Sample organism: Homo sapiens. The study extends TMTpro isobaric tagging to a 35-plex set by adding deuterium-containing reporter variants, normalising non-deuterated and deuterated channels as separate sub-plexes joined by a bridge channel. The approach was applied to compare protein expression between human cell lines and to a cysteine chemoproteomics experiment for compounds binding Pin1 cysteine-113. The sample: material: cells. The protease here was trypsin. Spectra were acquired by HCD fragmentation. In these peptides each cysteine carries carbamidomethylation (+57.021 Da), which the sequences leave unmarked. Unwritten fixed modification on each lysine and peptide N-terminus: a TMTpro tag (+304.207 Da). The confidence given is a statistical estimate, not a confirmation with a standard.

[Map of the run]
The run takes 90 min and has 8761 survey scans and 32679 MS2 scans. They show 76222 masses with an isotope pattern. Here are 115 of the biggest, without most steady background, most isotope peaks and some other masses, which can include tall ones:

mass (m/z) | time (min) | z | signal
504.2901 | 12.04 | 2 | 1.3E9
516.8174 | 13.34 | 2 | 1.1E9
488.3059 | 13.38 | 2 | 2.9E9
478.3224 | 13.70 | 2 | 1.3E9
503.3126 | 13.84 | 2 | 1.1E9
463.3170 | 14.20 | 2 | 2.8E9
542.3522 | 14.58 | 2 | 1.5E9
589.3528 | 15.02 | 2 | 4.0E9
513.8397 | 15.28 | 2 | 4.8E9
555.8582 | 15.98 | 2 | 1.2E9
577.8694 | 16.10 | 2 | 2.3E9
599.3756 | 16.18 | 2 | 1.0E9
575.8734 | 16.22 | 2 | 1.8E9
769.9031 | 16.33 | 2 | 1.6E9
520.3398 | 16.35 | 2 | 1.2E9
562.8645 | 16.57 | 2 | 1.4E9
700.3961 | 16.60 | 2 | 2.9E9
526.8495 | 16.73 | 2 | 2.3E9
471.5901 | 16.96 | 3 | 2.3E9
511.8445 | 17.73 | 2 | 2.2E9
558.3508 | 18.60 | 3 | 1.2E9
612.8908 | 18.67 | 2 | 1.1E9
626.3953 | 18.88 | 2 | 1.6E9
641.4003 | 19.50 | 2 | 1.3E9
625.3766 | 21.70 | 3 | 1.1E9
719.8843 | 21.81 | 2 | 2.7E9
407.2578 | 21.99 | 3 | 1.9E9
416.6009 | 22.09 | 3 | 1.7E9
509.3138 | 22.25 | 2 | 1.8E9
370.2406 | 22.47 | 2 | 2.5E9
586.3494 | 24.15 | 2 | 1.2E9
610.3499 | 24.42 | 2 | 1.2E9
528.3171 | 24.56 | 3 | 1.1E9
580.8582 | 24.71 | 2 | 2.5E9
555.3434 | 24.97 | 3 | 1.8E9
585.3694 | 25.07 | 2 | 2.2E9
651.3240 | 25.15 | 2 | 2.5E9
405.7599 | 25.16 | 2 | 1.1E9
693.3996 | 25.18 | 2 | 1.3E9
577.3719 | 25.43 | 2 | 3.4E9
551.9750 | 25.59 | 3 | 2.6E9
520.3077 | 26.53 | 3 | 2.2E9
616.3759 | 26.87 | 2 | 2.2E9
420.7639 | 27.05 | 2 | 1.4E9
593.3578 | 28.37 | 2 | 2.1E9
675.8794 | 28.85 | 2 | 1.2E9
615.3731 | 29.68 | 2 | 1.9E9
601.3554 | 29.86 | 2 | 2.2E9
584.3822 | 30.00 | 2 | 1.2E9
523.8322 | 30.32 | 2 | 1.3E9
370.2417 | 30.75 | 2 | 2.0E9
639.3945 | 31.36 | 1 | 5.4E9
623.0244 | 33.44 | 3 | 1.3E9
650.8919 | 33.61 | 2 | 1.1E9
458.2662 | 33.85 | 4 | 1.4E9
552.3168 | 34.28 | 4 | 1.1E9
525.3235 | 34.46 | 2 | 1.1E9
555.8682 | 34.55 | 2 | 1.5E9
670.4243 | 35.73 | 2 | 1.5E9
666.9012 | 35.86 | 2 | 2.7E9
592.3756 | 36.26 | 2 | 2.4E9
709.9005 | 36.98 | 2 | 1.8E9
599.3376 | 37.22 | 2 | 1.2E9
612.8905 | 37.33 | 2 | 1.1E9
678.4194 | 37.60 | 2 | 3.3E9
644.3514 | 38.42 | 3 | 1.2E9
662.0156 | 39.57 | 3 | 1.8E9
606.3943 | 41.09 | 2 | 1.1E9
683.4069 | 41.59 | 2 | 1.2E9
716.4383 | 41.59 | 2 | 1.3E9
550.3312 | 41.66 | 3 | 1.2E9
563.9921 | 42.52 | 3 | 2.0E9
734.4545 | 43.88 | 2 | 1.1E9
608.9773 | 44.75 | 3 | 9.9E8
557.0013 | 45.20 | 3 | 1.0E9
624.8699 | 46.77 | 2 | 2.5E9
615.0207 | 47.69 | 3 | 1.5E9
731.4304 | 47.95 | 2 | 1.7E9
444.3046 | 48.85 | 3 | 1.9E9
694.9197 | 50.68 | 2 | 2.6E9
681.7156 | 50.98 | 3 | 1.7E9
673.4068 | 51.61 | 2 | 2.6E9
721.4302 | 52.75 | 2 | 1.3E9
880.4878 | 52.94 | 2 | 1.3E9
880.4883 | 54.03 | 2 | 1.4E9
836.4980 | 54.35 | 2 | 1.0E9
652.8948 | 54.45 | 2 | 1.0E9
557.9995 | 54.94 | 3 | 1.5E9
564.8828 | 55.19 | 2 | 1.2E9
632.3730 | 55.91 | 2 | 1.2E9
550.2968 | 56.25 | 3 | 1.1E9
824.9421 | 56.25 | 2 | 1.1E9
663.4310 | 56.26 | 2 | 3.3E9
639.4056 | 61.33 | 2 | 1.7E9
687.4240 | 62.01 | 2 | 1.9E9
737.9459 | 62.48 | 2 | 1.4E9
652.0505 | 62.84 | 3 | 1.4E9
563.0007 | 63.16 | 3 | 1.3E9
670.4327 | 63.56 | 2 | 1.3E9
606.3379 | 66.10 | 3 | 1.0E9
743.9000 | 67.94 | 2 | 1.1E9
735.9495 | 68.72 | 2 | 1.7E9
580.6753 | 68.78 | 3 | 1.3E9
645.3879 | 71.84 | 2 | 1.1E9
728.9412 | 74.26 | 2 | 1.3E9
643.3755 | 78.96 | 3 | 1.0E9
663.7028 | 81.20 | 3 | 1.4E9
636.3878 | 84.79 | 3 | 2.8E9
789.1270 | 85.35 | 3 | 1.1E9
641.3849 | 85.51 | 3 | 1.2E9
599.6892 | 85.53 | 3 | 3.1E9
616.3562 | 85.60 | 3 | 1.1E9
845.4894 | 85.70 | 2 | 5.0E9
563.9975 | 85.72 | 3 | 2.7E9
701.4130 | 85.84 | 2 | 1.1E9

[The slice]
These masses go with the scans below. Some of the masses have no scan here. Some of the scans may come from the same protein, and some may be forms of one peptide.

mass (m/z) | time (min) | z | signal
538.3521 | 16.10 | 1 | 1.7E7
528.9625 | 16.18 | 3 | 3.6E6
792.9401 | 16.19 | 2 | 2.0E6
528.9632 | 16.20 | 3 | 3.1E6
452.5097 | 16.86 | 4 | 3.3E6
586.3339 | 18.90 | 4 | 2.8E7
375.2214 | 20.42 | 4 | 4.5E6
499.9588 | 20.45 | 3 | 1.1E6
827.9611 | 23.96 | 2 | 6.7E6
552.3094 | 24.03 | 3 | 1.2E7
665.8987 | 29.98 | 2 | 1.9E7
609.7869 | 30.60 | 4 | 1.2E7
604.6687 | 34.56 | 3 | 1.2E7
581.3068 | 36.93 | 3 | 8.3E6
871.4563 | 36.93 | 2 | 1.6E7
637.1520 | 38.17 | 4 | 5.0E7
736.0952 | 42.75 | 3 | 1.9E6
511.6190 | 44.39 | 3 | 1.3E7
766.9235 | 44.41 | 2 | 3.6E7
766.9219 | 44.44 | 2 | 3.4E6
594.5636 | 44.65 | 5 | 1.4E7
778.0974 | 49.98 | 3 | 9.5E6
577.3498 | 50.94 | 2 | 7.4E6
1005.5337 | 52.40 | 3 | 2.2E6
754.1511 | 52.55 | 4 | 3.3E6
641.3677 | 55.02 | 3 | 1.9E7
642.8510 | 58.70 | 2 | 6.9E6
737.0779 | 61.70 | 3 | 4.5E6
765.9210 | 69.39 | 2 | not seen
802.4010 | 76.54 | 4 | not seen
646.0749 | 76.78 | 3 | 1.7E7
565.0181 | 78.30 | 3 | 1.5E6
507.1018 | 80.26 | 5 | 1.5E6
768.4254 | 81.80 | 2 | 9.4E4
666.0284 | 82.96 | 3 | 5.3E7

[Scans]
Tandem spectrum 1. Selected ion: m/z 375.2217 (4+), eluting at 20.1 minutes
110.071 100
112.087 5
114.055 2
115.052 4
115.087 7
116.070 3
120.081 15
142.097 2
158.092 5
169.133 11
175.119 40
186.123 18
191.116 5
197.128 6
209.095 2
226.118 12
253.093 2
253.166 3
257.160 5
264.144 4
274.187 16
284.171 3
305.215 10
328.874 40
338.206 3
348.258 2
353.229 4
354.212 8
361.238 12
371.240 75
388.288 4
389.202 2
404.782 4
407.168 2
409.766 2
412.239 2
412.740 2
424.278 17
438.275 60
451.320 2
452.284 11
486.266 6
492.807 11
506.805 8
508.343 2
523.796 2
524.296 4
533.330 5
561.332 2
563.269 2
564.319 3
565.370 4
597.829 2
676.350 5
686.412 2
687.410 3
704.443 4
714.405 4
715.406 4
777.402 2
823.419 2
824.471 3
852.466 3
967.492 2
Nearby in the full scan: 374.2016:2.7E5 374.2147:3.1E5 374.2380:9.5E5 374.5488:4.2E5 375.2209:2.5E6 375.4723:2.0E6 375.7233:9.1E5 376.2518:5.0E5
Ranked matches:
1. FLRPGHDPVR 0.99
Annotated peaks:
110.071: Imm-H
112.087: Imm-R-NH3
120.081: Imm-F
158.092: y1-NH3
169.133: internal-PV-CO
175.119: y1
186.123: y3 2+
197.128: internal-PV
253.093: internal-HD
257.160: y2-NH3
274.187: y2
305.215: intact tag
338.206: b6 3+
353.229: y3-H2O
354.212: y3-NH3
361.238: b3 2+
371.240: y3
389.202: y7 2+
407.168: internal-PGHD
409.766: b4 2+
438.275: b5 2+
452.284: b1
486.266: y4
506.805: b6 2+
523.796: y9 2+
564.319: b7 2+
565.370: b2
704.443: b3-NH3
777.402: y7

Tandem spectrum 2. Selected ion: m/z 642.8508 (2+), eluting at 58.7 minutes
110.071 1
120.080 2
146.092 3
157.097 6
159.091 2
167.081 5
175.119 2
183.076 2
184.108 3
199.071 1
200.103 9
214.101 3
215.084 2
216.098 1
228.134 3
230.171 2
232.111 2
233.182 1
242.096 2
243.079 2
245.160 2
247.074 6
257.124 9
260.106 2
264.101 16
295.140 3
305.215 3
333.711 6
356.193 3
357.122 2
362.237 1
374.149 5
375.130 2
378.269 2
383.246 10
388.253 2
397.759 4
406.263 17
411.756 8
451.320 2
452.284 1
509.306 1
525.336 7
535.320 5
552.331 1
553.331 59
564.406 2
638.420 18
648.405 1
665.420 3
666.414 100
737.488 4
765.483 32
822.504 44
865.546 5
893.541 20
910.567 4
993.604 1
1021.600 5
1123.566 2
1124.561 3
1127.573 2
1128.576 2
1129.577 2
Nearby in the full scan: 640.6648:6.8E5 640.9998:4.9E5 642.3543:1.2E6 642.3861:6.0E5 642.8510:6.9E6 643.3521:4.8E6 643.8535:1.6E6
Ranked matches:
1. TFIVGAQMN 0.99
Annotated peaks:
120.080: Imm-F
157.097: internal-VG
200.103: internal-AQ
228.134: internal-VGA
232.111: internal-QM-CO
247.074: y2-NH3
257.124: internal-GAQ
260.106: internal-QM
264.101: y2
305.215: intact tag
356.193: internal-VGAQ
374.149: y3-H2O
375.130: y3-NH3
378.269: a1
406.263: b1
525.336: a2
535.320: b2-H2O
553.331: b2
638.420: a3
648.405: b3-H2O
666.414: b3
737.488: a4
765.483: b4
822.504: b5
865.546: a6
893.541: b6
993.604: a7
1021.600: b7

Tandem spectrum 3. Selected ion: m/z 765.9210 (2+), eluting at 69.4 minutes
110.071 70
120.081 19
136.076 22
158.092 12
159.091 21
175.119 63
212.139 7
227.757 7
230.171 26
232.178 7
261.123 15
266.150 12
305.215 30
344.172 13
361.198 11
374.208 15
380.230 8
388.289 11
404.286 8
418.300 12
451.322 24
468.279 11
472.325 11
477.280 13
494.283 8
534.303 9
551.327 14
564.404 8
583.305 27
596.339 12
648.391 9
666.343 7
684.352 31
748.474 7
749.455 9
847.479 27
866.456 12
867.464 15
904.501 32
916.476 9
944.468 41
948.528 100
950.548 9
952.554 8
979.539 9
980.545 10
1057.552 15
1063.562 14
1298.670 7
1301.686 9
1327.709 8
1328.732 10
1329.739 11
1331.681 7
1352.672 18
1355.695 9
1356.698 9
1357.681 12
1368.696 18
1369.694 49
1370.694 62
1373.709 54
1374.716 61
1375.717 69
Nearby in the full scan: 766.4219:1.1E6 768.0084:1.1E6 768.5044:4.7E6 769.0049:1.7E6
Ranked matches:
1. YDTPYIIWR 0.99
Annotated peaks:
136.076: Imm-Y
158.092: y1-NH3
159.091: Imm-W
175.119: y1
305.215: intact tag
344.172: y2-NH3
361.198: y2
374.208: internal-PYI
468.279: b1
583.305: b2
666.343: b3-H2O
684.352: b3
847.479: y6
916.476: a5
944.468: b5
948.528: y7
1057.552: b6
1063.562: y8

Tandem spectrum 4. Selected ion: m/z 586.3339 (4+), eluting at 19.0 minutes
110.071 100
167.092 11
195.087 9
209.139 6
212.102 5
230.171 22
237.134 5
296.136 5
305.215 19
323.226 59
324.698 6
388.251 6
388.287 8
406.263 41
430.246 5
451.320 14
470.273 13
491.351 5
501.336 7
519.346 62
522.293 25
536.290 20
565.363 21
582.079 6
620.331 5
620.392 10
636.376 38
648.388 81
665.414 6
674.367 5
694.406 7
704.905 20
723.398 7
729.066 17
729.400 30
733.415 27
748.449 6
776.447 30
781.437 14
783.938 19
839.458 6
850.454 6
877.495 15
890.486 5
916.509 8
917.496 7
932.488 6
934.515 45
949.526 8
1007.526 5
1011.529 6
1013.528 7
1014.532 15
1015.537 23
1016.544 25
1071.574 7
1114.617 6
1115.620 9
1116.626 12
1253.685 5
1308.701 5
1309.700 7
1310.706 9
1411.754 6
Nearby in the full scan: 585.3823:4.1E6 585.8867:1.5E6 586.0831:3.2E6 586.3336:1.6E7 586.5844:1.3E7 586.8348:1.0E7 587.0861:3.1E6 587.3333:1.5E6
Ranked matches:
1. TLEQEDSSSKKR + a sodium ion in place of a proton (+21.982 Da) (site open) 0.40
Annotated peaks:
305.215: intact tag
406.263: b1
491.351: a2
501.336: b2-H2O
519.346: b2
582.079: precursor-NH3 4+
620.392: a3
648.388: b3
694.406: internal-SSSK
723.398: b11 3+
748.449: a4
776.447: b4
781.437: precursor 3+
783.938: y8 2+
839.458: y9-NH3 2+

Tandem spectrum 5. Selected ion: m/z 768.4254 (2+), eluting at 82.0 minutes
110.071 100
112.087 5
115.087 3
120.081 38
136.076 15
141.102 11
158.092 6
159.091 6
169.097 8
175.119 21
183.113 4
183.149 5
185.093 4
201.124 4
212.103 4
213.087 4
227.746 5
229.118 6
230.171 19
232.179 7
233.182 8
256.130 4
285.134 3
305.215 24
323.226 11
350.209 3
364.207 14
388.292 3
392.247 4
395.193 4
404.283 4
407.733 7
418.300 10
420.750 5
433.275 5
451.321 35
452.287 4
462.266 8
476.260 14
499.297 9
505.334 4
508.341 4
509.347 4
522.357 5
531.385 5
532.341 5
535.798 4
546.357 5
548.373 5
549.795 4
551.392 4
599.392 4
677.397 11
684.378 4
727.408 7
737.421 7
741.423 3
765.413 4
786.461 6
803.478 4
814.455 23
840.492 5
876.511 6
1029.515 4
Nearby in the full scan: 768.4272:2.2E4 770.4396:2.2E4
Ranked matches: unknown

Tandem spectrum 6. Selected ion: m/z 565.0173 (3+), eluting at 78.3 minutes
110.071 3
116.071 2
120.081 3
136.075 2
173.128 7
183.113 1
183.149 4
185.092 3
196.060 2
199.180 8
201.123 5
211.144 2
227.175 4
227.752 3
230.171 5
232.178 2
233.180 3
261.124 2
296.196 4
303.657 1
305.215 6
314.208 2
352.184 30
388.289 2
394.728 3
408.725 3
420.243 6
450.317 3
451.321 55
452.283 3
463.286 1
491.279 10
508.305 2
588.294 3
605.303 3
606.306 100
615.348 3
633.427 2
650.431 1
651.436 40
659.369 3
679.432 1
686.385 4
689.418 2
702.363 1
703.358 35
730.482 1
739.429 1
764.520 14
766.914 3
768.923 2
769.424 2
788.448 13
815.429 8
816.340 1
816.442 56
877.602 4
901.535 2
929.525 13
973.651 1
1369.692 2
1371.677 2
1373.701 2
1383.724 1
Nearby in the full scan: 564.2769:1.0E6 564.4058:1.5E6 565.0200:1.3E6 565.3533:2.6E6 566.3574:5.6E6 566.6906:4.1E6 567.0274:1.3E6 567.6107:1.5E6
Ranked matches:
1. N(+0.98)ADPILISLK 0.99
Annotated peaks:
173.128: internal-IS-CO
183.113: internal-IS-H2O
183.149: internal-PI-CO
199.180: internal-IL-CO
201.123: internal-IS
211.144: internal-PI
227.175: internal-IL
296.196: internal-LIS-H2O
305.215: intact tag
314.208: internal-LIS
420.243: b1
451.321: y1
463.286: a2
491.279: b2
588.294: b3-H2O
606.306: b3
633.427: y3-H2O
651.436: y3
703.358: b4
764.520: y4
788.448: a5
816.442: b5
877.602: y5
901.535: a6
929.525: b6

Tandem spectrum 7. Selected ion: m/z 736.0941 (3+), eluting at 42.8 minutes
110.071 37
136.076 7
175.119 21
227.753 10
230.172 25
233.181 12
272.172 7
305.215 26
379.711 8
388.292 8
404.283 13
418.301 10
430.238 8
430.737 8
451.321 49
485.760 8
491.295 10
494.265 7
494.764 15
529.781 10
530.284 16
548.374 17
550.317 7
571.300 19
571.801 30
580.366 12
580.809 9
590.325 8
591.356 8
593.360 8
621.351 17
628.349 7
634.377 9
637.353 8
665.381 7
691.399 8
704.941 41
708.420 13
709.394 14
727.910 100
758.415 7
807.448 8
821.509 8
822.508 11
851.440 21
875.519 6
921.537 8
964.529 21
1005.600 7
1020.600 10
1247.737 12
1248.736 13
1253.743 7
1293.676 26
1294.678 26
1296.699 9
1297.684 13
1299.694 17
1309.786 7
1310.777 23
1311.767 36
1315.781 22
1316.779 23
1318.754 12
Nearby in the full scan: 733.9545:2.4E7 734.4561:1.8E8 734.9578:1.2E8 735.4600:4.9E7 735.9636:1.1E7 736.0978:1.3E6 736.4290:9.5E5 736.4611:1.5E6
Ranked matches:
1. SSAAHTQATLLLQEK 0.99
Annotated peaks:
110.071: Imm-H
305.215: intact tag
379.711: b5 2+
430.238: b6 2+
430.737: b6 2+ iso1
451.321: y1
494.265: b7 2+
529.781: b8 2+
550.317: b3
571.300: b9-H2O 2+
580.366: y2
593.360: a4
621.351: b4
691.399: y3-NH3
708.420: y3
758.415: b5
821.509: y4

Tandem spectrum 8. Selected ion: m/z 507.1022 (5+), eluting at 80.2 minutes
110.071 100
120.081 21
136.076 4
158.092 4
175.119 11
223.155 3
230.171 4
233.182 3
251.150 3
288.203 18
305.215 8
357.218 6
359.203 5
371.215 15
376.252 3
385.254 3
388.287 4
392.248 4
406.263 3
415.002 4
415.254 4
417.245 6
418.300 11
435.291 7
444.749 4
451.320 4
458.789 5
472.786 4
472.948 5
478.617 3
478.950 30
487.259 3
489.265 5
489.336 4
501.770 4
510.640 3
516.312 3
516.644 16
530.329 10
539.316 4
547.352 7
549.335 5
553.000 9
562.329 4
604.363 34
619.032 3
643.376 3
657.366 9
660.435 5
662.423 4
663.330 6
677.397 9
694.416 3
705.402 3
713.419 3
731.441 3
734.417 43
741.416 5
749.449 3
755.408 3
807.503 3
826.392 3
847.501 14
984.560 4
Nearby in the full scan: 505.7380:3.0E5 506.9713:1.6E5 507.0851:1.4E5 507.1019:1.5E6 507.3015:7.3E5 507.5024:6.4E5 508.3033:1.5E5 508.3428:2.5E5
Ranked matches:
1. LADHFGGKLHLGFIEIR 0.99
Annotated peaks:
110.071: Imm-H
120.081: Imm-F
158.092: y1-NH3
175.119: y1
223.155: internal-LH-CO
251.150: internal-LH
288.203: y2
305.215: intact tag
359.203: y6-NH3 2+
371.215: b4 2+
415.254: y7-H2O 2+
417.245: y3
418.300: b1
444.749: b5 2+
478.950: b8 3+
489.336: b2
501.770: b7 2+
516.644: b9 3+
530.329: y4
547.352: internal-GGK
562.329: b10 3+
604.363: b3
619.032: b12 3+
643.376: y14 3+
660.435: internal-GGKL
677.397: y5
694.416: internal-FGGK
705.402: y16 3+
734.417: y6
741.416: b4
847.501: y7
984.560: y8

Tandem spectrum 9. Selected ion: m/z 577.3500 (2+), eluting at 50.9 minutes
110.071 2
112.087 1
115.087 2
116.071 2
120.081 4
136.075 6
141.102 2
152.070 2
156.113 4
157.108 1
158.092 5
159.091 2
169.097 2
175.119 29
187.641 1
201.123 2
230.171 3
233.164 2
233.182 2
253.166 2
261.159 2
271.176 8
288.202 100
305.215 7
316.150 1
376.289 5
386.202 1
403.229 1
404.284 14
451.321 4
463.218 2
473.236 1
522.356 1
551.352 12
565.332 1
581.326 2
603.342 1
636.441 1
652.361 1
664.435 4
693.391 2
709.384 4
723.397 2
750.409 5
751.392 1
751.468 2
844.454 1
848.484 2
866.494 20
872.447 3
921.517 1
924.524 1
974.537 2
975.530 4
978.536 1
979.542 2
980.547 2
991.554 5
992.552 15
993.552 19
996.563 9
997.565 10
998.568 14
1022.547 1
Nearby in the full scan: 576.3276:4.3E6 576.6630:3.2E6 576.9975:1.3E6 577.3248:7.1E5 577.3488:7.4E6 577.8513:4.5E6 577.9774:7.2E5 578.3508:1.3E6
Ranked matches:
1. VFISDIR 0.99
Annotated peaks:
112.087: Imm-R-NH3
120.081: Imm-F
157.108: y1-H2O
158.092: y1-NH3
175.119: y1
201.123: internal-IS
233.164: internal-FI-CO
261.159: internal-FI
271.176: y2-NH3
288.202: y2
305.215: intact tag
316.150: internal-ISD
376.289: a1
386.202: y3-NH3
403.229: y3
404.284: b1
463.218: internal-FISD
473.236: y4-NH3
551.352: b2
603.342: y5
636.441: a3
664.435: b3
750.409: y6
751.468: b4
848.484: b5-H2O
866.494: b5

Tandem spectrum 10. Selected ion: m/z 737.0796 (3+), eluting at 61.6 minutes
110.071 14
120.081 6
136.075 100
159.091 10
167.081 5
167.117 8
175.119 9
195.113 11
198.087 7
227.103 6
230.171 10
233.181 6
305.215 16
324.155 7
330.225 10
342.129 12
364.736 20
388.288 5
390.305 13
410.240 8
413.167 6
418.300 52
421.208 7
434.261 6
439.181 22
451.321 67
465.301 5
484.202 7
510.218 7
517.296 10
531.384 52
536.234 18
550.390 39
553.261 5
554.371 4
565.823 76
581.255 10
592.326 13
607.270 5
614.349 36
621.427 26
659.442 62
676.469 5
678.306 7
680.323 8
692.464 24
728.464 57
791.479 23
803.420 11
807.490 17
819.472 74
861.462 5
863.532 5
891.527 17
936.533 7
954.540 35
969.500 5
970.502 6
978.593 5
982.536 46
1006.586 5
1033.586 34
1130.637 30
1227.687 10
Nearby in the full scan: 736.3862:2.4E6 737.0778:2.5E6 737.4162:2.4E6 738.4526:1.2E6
Ranked matches:
1. LLQCYPPPEDAAVK 0.99
Annotated peaks:
136.075: Imm-Y
167.117: internal-PP-CO
195.113: internal-PP
227.103: internal-PE
305.215: intact tag
324.155: internal-PPE
342.129: internal-PED
390.305: a1
413.167: internal-PEDA
418.300: b1
421.208: internal-PPPE
439.181: internal-PPED
451.321: y1
484.202: internal-PEDAA
510.218: internal-PPEDA
517.296: y7 2+
531.384: b2
536.234: internal-PPPED
550.390: y2
565.823: y8 2+
581.255: internal-PPEDAA
607.270: internal-PPPEDA
614.349: y9 2+
621.427: y3
659.442: b3
692.464: y4
791.479: a4
807.490: y5
819.472: b4
936.533: y6
954.540: a5
982.536: b5
1033.586: y7
1130.637: y8
1227.687: y9

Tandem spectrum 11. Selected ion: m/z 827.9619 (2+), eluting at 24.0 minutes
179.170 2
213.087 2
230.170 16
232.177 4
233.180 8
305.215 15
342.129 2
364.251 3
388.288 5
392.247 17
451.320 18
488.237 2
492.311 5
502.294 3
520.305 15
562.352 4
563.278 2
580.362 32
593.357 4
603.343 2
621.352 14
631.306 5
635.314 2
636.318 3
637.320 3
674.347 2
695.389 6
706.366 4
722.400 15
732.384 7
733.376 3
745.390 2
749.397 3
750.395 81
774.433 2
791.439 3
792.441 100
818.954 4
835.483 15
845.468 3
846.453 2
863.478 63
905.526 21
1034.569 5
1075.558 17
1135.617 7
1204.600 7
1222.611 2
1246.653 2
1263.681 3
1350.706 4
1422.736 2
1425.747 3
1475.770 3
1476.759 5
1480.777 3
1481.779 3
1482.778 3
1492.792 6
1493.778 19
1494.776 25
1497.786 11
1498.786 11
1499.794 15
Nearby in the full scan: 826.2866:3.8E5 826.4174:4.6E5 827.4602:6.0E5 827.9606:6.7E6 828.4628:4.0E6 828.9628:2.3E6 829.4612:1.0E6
Ranked matches:
1. SQTELPDEK 0.99
Annotated peaks:
213.087: internal-PD
305.215: intact tag
342.129: internal-PDE
364.251: a1
392.247: b1
451.320: y1
492.311: a2
502.294: b2-H2O
520.305: b2
562.352: y2-H2O
580.362: y2
593.357: a3
603.343: b3-H2O
621.352: b3
695.389: y3
722.400: a4
732.384: b4-H2O
750.395: b4
774.433: y4-H2O
792.441: y4
818.954: precursor-H2O 2+
835.483: a5
845.468: b5-H2O
846.453: b5-NH3
863.478: b5
905.526: y5
1034.569: y6
1075.558: b7
1135.617: y7
1204.600: b8
1246.653: y8-NH3
1263.681: y8

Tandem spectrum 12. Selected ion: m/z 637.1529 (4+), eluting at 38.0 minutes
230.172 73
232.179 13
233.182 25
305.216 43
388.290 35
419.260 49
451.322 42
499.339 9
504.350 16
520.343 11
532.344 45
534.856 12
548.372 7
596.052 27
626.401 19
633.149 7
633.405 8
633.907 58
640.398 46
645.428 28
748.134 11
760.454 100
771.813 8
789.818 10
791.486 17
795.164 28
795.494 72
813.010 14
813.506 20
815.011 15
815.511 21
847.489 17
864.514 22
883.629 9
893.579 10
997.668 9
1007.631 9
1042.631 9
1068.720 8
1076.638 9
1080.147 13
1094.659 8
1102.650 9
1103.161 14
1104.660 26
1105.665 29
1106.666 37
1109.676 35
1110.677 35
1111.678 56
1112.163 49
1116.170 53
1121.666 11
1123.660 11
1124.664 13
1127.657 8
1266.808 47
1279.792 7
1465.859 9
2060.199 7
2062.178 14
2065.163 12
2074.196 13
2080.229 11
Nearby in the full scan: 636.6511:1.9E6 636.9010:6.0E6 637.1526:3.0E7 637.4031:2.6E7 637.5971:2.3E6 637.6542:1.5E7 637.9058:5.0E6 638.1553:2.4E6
Ranked matches:
1. NILDSKPTANKK 0.99
Annotated peaks:
305.216: intact tag
419.260: b1
451.322: y1
499.339: y3 2+
504.350: a2
532.344: b2
534.856: y4 2+
596.052: y8 3+
633.907: y6 2+
640.398: b6 2+
645.428: b3
760.454: b4
847.489: b5
883.629: y2
893.579: y8 2+
997.668: y3
1007.631: y10 2+
1266.808: y6
1279.792: b6

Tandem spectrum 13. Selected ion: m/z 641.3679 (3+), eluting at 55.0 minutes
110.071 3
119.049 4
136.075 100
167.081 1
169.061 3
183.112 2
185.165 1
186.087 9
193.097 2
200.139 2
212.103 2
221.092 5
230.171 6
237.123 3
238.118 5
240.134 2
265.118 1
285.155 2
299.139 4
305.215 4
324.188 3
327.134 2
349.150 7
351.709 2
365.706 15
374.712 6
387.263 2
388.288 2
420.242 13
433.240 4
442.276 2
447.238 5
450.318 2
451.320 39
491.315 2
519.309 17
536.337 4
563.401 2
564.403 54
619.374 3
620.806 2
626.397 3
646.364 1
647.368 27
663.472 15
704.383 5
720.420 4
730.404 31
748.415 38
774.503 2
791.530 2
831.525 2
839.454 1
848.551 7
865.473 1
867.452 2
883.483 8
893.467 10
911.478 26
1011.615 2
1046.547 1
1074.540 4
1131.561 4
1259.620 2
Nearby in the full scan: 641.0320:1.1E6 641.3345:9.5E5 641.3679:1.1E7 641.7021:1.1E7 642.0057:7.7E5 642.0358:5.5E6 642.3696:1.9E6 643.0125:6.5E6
Ranked matches:
1. DVQTYYGQVLK 0.99
Annotated peaks:
136.075: Imm-Y
186.087: internal-GQ
193.097: internal-YG-CO
221.092: internal-YG
237.123: internal-TY-CO
265.118: internal-TY
285.155: internal-GQV
299.139: internal-YY-CO
305.215: intact tag
327.134: internal-YY
349.150: internal-YGQ
420.242: b1
451.320: y1
491.315: a2
519.309: b2
564.403: y2
619.374: a3
647.368: b3
663.472: y3
720.420: a4
730.404: b4-H2O
748.415: b4
774.503: y4-NH3
791.530: y4
831.525: y5-NH3
848.551: y5
883.483: a5
893.467: b5-H2O
911.478: b5
1011.615: y6
1046.547: a6
1074.540: b6
1131.561: b7
1259.620: b8

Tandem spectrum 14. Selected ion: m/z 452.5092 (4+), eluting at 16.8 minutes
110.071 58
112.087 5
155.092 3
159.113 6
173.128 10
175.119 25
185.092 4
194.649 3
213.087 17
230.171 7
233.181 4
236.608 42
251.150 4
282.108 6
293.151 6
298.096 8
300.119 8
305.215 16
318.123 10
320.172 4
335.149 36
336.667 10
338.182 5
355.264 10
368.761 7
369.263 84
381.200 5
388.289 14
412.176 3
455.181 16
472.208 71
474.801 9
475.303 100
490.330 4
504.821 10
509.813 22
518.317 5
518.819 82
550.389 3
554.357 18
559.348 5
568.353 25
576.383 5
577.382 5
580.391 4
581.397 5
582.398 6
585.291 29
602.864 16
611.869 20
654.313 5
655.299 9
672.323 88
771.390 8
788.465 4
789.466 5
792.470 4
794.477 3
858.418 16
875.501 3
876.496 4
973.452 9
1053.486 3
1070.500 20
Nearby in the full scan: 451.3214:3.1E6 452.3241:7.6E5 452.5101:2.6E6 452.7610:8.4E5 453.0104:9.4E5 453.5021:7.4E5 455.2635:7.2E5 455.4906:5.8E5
Ranked matches:
1. KPDSVSLHCR 0.99
Annotated peaks:
110.071: Imm-H
112.087: Imm-R-NH3
175.119: y1
185.092: internal-PD-CO
213.087: internal-PD
236.608: y3 2+
251.150: internal-LH
282.108: internal-PDS-H2O
293.151: y4 2+
298.096: internal-HC
300.119: internal-PDS
305.215: intact tag
318.123: y2-NH3
320.172: internal-SLH-H2O
335.149: y2
336.667: y5 2+
338.182: internal-SLH
369.263: b1 2+
455.181: y3-NH3
472.208: y3
475.303: b3 2+
509.813: b4-H2O 2+
518.819: b4 2+
559.348: b5-H2O 2+
568.353: b5 2+
585.291: y4
602.864: b6-H2O 2+
611.869: b6 2+
654.313: y5-H2O
655.299: y5-NH3
672.323: y5
771.390: y6
858.418: y7
973.452: y8
1053.486: y9-NH3
1070.500: y9

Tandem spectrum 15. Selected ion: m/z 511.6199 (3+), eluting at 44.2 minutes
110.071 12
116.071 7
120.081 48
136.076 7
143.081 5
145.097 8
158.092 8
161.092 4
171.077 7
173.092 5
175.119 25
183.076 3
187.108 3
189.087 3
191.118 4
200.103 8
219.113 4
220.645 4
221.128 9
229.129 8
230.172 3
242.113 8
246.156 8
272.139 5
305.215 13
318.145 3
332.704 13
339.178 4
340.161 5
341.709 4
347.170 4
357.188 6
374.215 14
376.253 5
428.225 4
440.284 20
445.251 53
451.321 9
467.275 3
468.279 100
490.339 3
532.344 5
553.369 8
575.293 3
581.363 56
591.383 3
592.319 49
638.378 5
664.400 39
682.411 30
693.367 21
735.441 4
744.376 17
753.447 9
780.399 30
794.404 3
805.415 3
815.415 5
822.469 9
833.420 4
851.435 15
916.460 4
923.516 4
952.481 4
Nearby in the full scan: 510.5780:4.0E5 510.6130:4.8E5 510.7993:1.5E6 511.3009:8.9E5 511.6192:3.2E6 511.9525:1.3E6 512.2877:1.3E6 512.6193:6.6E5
Ranked matches:
1. YITASTFAQAR 0.99
Annotated peaks:
120.081: Imm-F
136.076: Imm-Y
145.097: internal-TA-CO
158.092: y1-NH3
161.092: internal-ST-CO
171.077: internal-ST-H2O
173.092: internal-TA
175.119: y1
189.087: internal-ST
191.118: internal-FA-CO
200.103: internal-AQ
219.113: internal-FA
229.129: y2-NH3
246.156: y2
305.215: intact tag
347.170: internal-FAQ
357.188: y3-NH3
374.215: y3
428.225: y4-NH3
440.284: a1
445.251: y4
468.279: b1
553.369: a2
575.293: y5-NH3
581.363: b2
592.319: y5
664.400: b3-H2O
682.411: b3
693.367: y6
735.441: b4-H2O
753.447: b4
780.399: y7
822.469: b5-H2O
833.420: y8-H2O
851.435: y8
923.516: b6-H2O
952.481: y9

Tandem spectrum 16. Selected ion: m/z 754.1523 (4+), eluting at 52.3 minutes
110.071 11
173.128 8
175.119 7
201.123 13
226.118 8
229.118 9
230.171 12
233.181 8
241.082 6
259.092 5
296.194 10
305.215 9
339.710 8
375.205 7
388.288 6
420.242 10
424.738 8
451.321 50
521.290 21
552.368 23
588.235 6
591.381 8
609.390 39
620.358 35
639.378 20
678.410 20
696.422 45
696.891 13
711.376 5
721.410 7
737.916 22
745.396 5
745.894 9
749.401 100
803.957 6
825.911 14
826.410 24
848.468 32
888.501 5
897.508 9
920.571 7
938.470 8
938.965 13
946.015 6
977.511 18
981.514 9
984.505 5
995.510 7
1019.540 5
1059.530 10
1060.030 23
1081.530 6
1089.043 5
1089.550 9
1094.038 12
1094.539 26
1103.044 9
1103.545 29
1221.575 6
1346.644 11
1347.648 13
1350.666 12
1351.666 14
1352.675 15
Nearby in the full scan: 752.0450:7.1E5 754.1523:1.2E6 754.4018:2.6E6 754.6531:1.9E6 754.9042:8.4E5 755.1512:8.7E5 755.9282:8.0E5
Ranked matches:
1. DTVEVEEDSVSRPQLESLSGTK 0.99
Annotated peaks:
173.128: internal-TV-CO
201.123: internal-TV
226.118: internal-PQ
229.118: internal-VE
241.082: internal-EE-H2O
259.092: internal-EE
296.194: y3-H2O 2+
305.215: intact tag
339.710: y4-H2O 2+
420.242: b1
451.321: y1
521.290: b2
552.368: y2
591.381: y3-H2O
609.390: y3
620.358: b3
678.410: y4-H2O
696.422: y4
721.410: a4
749.401: b4
803.957: y12 2+
825.911: b12 2+
826.410: b12 2+ iso1
848.468: b5
888.501: y14-NH3 2+
938.470: b14 2+
938.965: b14 2+ iso1
946.015: y15-NH3 2+
977.511: b6
1059.530: b16 2+
1060.030: b16 2+ iso1
1094.038: b17-H2O 2+
1094.539: b17-NH3 2+
1103.044: b17 2+
1221.575: b8

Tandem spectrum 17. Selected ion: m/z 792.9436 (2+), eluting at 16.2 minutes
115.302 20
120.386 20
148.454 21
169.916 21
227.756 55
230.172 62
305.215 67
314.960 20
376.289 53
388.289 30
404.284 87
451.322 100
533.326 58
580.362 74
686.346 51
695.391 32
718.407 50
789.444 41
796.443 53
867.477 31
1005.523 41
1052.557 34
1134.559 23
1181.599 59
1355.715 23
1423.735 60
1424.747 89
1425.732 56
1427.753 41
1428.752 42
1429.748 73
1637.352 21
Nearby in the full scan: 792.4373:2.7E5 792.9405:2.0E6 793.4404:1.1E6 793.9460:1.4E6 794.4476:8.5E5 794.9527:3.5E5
Ranked matches:
1. VEGQATDEK 0.99
Annotated peaks:
305.215: intact tag
376.289: a1
404.284: b1
451.322: y1
533.326: b2
580.362: y2
695.391: y3
718.407: b4
789.444: b5
796.443: y4
867.477: y5
1005.523: b7
1052.557: y7
1134.559: b8
1181.599: y8

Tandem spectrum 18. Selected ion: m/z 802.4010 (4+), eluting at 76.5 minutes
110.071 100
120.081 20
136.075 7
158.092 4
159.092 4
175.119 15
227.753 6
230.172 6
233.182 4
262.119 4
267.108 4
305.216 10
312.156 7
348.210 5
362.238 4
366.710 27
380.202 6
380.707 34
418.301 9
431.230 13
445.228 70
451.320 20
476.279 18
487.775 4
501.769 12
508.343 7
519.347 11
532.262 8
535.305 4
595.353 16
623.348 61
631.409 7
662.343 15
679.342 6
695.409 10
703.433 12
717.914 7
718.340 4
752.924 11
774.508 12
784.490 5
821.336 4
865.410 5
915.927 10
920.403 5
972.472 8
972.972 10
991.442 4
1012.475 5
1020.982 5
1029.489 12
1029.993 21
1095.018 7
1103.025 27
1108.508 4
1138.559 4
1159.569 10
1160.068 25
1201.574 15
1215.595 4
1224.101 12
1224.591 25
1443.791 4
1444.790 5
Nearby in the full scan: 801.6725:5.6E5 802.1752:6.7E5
Ranked matches:
1. GNFHEIFNLTENERPLAVCENGWR 0.99
Annotated peaks:
110.071: Imm-H
120.081: Imm-F
158.092: y1-NH3
159.092: Imm-W
175.119: y1
262.119: internal-NF
267.108: internal-HE
305.216: intact tag
362.238: b1
380.707: b4 2+
445.228: b5 2+
476.279: b2
501.769: b6 2+
532.262: y4
595.353: a3
623.348: b3
679.342: y11 2+
821.336: y6
865.410: y14 2+
915.927: y15 2+
920.403: y7
972.472: y16 2+
972.972: y16 2+ iso1
991.442: y8
1020.982: y17-NH3 2+
1029.489: y17 2+
1029.993: y17 2+ iso1
1103.025: y18 2+
1159.569: y19 2+
1160.068: y19 2+ iso1
1201.574: y10
1224.101: y20 2+

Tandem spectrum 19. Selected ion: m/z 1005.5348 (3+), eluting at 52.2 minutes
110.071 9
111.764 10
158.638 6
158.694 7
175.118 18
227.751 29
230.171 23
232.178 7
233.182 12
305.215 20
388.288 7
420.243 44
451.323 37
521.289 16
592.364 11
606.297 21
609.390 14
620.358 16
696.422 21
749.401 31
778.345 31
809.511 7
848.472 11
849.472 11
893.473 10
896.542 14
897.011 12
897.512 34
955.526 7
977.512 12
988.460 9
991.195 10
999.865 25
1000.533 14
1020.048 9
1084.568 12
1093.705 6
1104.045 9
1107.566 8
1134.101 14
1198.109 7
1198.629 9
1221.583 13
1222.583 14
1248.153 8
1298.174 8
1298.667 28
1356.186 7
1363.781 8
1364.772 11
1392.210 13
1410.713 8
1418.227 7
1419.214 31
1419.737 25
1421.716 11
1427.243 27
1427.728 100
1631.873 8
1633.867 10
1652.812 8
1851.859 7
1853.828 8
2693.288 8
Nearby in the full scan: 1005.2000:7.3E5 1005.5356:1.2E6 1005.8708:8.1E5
Ranked matches:
1. DTVEVEEDSVSRPQLESLSGTK via the M+1 peak 0.98
Annotated peaks:
305.215: intact tag
420.243: b1
451.323: y1
521.289: b2
592.364: a3
609.390: y3
620.358: b3
696.422: y4
749.401: b4
809.511: y5
848.472: b5
849.472: b5 iso1
896.542: y6
897.011: y14 2+
897.512: y14 2+ iso1
977.512: b6
1221.583: b8
1222.583: b8 iso1
1363.781: y10
1364.772: y10 iso1

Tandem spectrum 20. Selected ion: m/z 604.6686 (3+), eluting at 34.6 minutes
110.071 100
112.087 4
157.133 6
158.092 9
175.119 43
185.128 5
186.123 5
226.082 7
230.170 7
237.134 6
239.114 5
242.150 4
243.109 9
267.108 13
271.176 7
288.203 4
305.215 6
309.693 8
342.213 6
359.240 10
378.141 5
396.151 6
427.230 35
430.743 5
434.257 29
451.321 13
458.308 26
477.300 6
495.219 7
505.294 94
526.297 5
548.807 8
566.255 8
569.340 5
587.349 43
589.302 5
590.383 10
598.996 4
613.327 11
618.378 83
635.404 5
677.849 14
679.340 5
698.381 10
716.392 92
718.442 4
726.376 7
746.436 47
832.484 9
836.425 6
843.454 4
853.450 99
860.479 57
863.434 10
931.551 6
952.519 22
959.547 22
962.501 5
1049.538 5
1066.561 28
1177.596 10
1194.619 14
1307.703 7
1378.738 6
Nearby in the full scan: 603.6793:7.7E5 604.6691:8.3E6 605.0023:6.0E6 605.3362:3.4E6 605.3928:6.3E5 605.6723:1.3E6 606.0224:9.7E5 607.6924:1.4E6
Ranked matches:
1. EALQNVHEEVALR 0.99
Annotated peaks:
110.071: Imm-H
112.087: Imm-R-NH3
157.133: internal-AL-CO
158.092: y1-NH3
175.119: y1
185.128: internal-AL
237.134: internal-VH
239.114: internal-HE-CO
242.150: internal-LQ
243.109: internal-QN
267.108: internal-HE
271.176: y2-NH3
288.203: y2
305.215: intact tag
342.213: y3-NH3
359.240: y3
378.141: internal-HEE-H2O
396.151: internal-HEE
427.230: y7 2+
434.257: b1
458.308: y4
477.300: a2
495.219: internal-VHEE
505.294: b2
548.807: b7 2+
569.340: y5-H2O
587.349: y5
589.302: y10-NH3 2+
590.383: a3
598.996: precursor-NH3 3+
613.327: b8 2+
618.378: b3
677.849: b9 2+
698.381: y6-H2O
716.392: y6
718.442: a4
746.436: b4
832.484: a5
836.425: y7-NH3
843.454: b5-NH3
853.450: y7
860.479: b5
931.551: a6
952.519: y8
959.547: b6
1049.538: y9-NH3
1066.561: y9
1177.596: y10-NH3
1194.619: y10
1307.703: y11
1378.738: y12

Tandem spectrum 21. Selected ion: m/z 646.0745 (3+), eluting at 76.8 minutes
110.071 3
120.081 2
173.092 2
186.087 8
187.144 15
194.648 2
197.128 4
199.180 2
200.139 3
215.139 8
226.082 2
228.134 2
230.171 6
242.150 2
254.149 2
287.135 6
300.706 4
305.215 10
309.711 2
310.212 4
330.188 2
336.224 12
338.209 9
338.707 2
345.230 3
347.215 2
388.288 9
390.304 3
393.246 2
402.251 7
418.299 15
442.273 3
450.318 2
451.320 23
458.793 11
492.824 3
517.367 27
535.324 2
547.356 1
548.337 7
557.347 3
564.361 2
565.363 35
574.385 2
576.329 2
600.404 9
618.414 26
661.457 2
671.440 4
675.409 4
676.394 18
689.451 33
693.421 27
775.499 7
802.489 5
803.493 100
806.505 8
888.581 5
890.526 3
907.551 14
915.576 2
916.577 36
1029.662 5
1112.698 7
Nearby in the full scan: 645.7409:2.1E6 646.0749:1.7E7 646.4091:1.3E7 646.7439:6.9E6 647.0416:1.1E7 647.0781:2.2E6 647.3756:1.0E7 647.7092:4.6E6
Ranked matches:
1. LVTANLITIQNK 0.99
Annotated peaks:
173.092: internal-TA
186.087: internal-AN
187.144: internal-IT-CO
197.128: internal-IT-H2O
200.139: internal-NL-CO
215.139: internal-IT
228.134: internal-NL
242.150: internal-IQ
287.135: internal-TAN
305.215: intact tag
347.215: y3 2+
390.304: a1
418.299: b1
451.320: y1
517.367: b2
547.356: y2-H2O
548.337: y2-NH3
565.363: y2
600.404: b3-H2O
618.414: b3
661.457: a4
671.440: b4-H2O
675.409: y3-H2O
676.394: y3-NH3
689.451: b4
693.421: y3
775.499: a5
803.493: b5
806.505: y4
888.581: a6
890.526: y5-NH3
907.551: y5
916.577: b6
1029.662: b7
1112.698: b8-H2O

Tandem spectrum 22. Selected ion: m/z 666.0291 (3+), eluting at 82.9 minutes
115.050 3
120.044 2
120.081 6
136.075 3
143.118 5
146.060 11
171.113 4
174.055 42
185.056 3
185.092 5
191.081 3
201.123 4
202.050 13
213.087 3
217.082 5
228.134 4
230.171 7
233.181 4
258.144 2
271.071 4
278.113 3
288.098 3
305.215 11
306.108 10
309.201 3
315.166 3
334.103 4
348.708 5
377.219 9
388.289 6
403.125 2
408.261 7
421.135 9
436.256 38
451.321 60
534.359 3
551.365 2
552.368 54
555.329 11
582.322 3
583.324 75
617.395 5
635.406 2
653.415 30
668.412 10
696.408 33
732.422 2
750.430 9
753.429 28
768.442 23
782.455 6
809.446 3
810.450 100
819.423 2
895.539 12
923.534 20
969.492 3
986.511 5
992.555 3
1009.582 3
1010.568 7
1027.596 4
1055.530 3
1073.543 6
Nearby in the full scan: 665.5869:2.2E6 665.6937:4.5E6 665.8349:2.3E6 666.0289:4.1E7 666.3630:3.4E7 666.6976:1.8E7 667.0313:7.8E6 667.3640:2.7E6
Ranked matches:
1. MFIGGLSW(+31.99)DTTK 0.90
Annotated peaks:
115.050: internal-GG
120.081: Imm-F
143.118: internal-IG-CO
171.113: internal-IG
201.123: internal-LS
217.082: internal-DT
228.134: internal-IGG
258.144: internal-GLS
278.113: internal-SW(+31.99)-CO
288.098: internal-SW(+31.99)-H2O
305.215: intact tag
306.108: internal-SW(+31.99)
315.166: internal-GGLS
334.103: internal-W(+31.99)D
403.125: internal-SW(+31.99)D-H2O
408.261: a1
421.135: internal-SW(+31.99)D
436.256: b1
451.321: y1
534.359: y2-H2O
552.368: y2
555.329: a2
583.324: b2
635.406: y3-H2O
653.415: y3
668.412: a3
696.408: b3
750.430: y4-H2O
753.429: b4
768.442: y4
782.455: a5
810.450: b5
895.539: a6
923.534: b6
969.492: y5-NH3
986.511: y5
992.555: b7-H2O
1010.568: b7
1055.530: y6-H2O
1073.543: y6

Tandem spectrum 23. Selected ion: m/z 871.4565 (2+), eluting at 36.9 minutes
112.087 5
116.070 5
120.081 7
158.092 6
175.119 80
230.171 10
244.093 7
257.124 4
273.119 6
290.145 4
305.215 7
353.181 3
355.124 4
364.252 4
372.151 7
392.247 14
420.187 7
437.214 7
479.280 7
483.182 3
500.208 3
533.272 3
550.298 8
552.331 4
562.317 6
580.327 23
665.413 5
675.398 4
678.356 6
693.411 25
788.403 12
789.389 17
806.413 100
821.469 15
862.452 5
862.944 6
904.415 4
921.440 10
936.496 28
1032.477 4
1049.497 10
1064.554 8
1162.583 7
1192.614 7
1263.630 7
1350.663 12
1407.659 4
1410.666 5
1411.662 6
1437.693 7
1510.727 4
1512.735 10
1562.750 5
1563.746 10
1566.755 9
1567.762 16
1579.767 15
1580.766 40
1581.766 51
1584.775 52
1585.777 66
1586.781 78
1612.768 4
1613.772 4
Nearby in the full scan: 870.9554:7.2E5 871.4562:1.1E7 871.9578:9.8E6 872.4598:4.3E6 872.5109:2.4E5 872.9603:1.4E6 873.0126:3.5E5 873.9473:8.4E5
Ranked matches:
1. SSTIQDQQLFDR 0.99
Annotated peaks:
112.087: Imm-R-NH3
120.081: Imm-F
158.092: y1-NH3
175.119: y1
244.093: internal-QD
257.124: internal-QQ
273.119: y2-NH3
290.145: y2
305.215: intact tag
364.252: a1
372.151: internal-QDQ
392.247: b1
420.187: y3-NH3
437.214: y3
479.280: b2
500.208: internal-QDQQ
533.272: y4-NH3
550.298: y4
552.331: a3
562.317: b3-H2O
580.327: b3
665.413: a4
675.398: b4-H2O
678.356: y5
693.411: b4
788.403: y6-H2O
789.389: y6-NH3
806.413: y6
821.469: b5
862.452: precursor-H2O 2+
862.944: precursor-NH3 2+
904.415: y7-NH3
921.440: y7
936.496: b6
1032.477: y8-NH3
1049.497: y8
1064.554: b7
1162.583: y9
1192.614: b8
1263.630: y10
1350.663: y11

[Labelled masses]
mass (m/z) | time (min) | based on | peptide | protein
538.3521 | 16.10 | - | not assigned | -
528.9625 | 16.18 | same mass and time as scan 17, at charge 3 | VEGQATDEK | SMARCC2
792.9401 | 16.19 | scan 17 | VEGQATDEK | SMARCC2
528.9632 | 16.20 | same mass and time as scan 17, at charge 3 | VEGQATDEK | SMARCC2
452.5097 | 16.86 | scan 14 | KPDSVSLHCR | POP1
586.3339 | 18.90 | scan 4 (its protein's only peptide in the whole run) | TLEQEDSSSKKR plus a sodium ion in place of a proton (+21.982 Da), site not determined (only a guess) | SETX, if the peptide is right (rests on one peptide)
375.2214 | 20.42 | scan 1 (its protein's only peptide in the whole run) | FLRPGHDPVR | LLGL2 (rests on one peptide)
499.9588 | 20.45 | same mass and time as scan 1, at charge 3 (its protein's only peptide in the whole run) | FLRPGHDPVR | LLGL2 (rests on one peptide)
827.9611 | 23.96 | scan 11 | SQTELPDEK | POP1
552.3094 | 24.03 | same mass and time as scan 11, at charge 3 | SQTELPDEK | POP1
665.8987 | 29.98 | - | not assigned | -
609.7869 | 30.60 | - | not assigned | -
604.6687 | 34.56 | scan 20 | EALQNVHEEVALR | AS3MT
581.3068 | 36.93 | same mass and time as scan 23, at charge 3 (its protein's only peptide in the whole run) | SSTIQDQQLFDR | WASF1 (rests on one peptide)
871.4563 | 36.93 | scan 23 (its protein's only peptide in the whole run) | SSTIQDQQLFDR | WASF1 (rests on one peptide)
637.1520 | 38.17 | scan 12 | NILDSKPTANKK | CORO1C
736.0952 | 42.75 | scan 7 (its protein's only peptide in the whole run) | SSAAHTQATLLLQEK | HMMR (rests on one peptide)
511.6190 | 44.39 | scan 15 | YITASTFAQAR | POP1
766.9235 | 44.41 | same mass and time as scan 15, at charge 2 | YITASTFAQAR | POP1
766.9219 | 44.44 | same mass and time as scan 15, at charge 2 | YITASTFAQAR | POP1
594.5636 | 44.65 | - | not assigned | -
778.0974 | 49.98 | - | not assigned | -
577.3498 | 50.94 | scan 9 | VFISDIR | AP2A1 (or a close relative)
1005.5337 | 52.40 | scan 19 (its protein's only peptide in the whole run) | DTVEVEEDSVSRPQLESLSGTK via the M+1 peak | SETX (rests on one peptide)
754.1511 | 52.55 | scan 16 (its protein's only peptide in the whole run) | DTVEVEEDSVSRPQLESLSGTK | SETX (rests on one peptide)
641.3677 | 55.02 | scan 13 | DVQTYYGQVLK | AS3MT
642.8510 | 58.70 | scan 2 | TFIVGAQMN | BAG6
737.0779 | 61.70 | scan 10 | LLQCYPPPEDAAVK | AP2A1
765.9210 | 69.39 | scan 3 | YDTPYIIWR | GRAMD4
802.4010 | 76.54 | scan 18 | GNFHEIFNLTENERPLAVCENGWR | GRAMD4
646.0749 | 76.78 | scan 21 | LVTANLITIQNK | AS3MT
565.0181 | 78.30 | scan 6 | N(+0.98)ADPILISLK | CORO1C
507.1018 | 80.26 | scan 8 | LADHFGGKLHLGFIEIR | LUC7L2
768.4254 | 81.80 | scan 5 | not assigned | -
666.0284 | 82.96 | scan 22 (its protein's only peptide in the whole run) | MFIGGLSW(+31.99)DTTK | HNRNPD (or a close relative) (rests on one peptide)

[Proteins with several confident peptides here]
- Scans 3 and 18: 2 peptides of GRAM domain-containing protein 4 (GRAMD4, Q6IC98). These scans cover residues 386-394 and 445-468 of its 578 residues.
- Scans 6 and 12: 2 peptides of Coronin-1C (CORO1C, Q9ULV4). These scans cover residues 382-391 and 408-419 of its 474 residues.
- Scans 9 and 10: 2 peptides of AP-2 complex subunit alpha-1 (AP2A1, O95782). These scans cover residues 15-21 and 264-277 of its 977 residues. 1 of the peptides could also come from a close relative.
- Scans 11, 14 and 15: 3 peptides of Ribonucleases P/MRP protein subunit POP1 (POP1, Q99575). These scans cover residues 101-111, 371-379 and 473-482 of its 1024 residues.
- Scans 13, 20 and 21: 3 peptides of Arsenite methyltransferase (AS3MT, Q9HBK9). These scans cover residues 12-22, 45-57 and 230-241 of its 375 residues.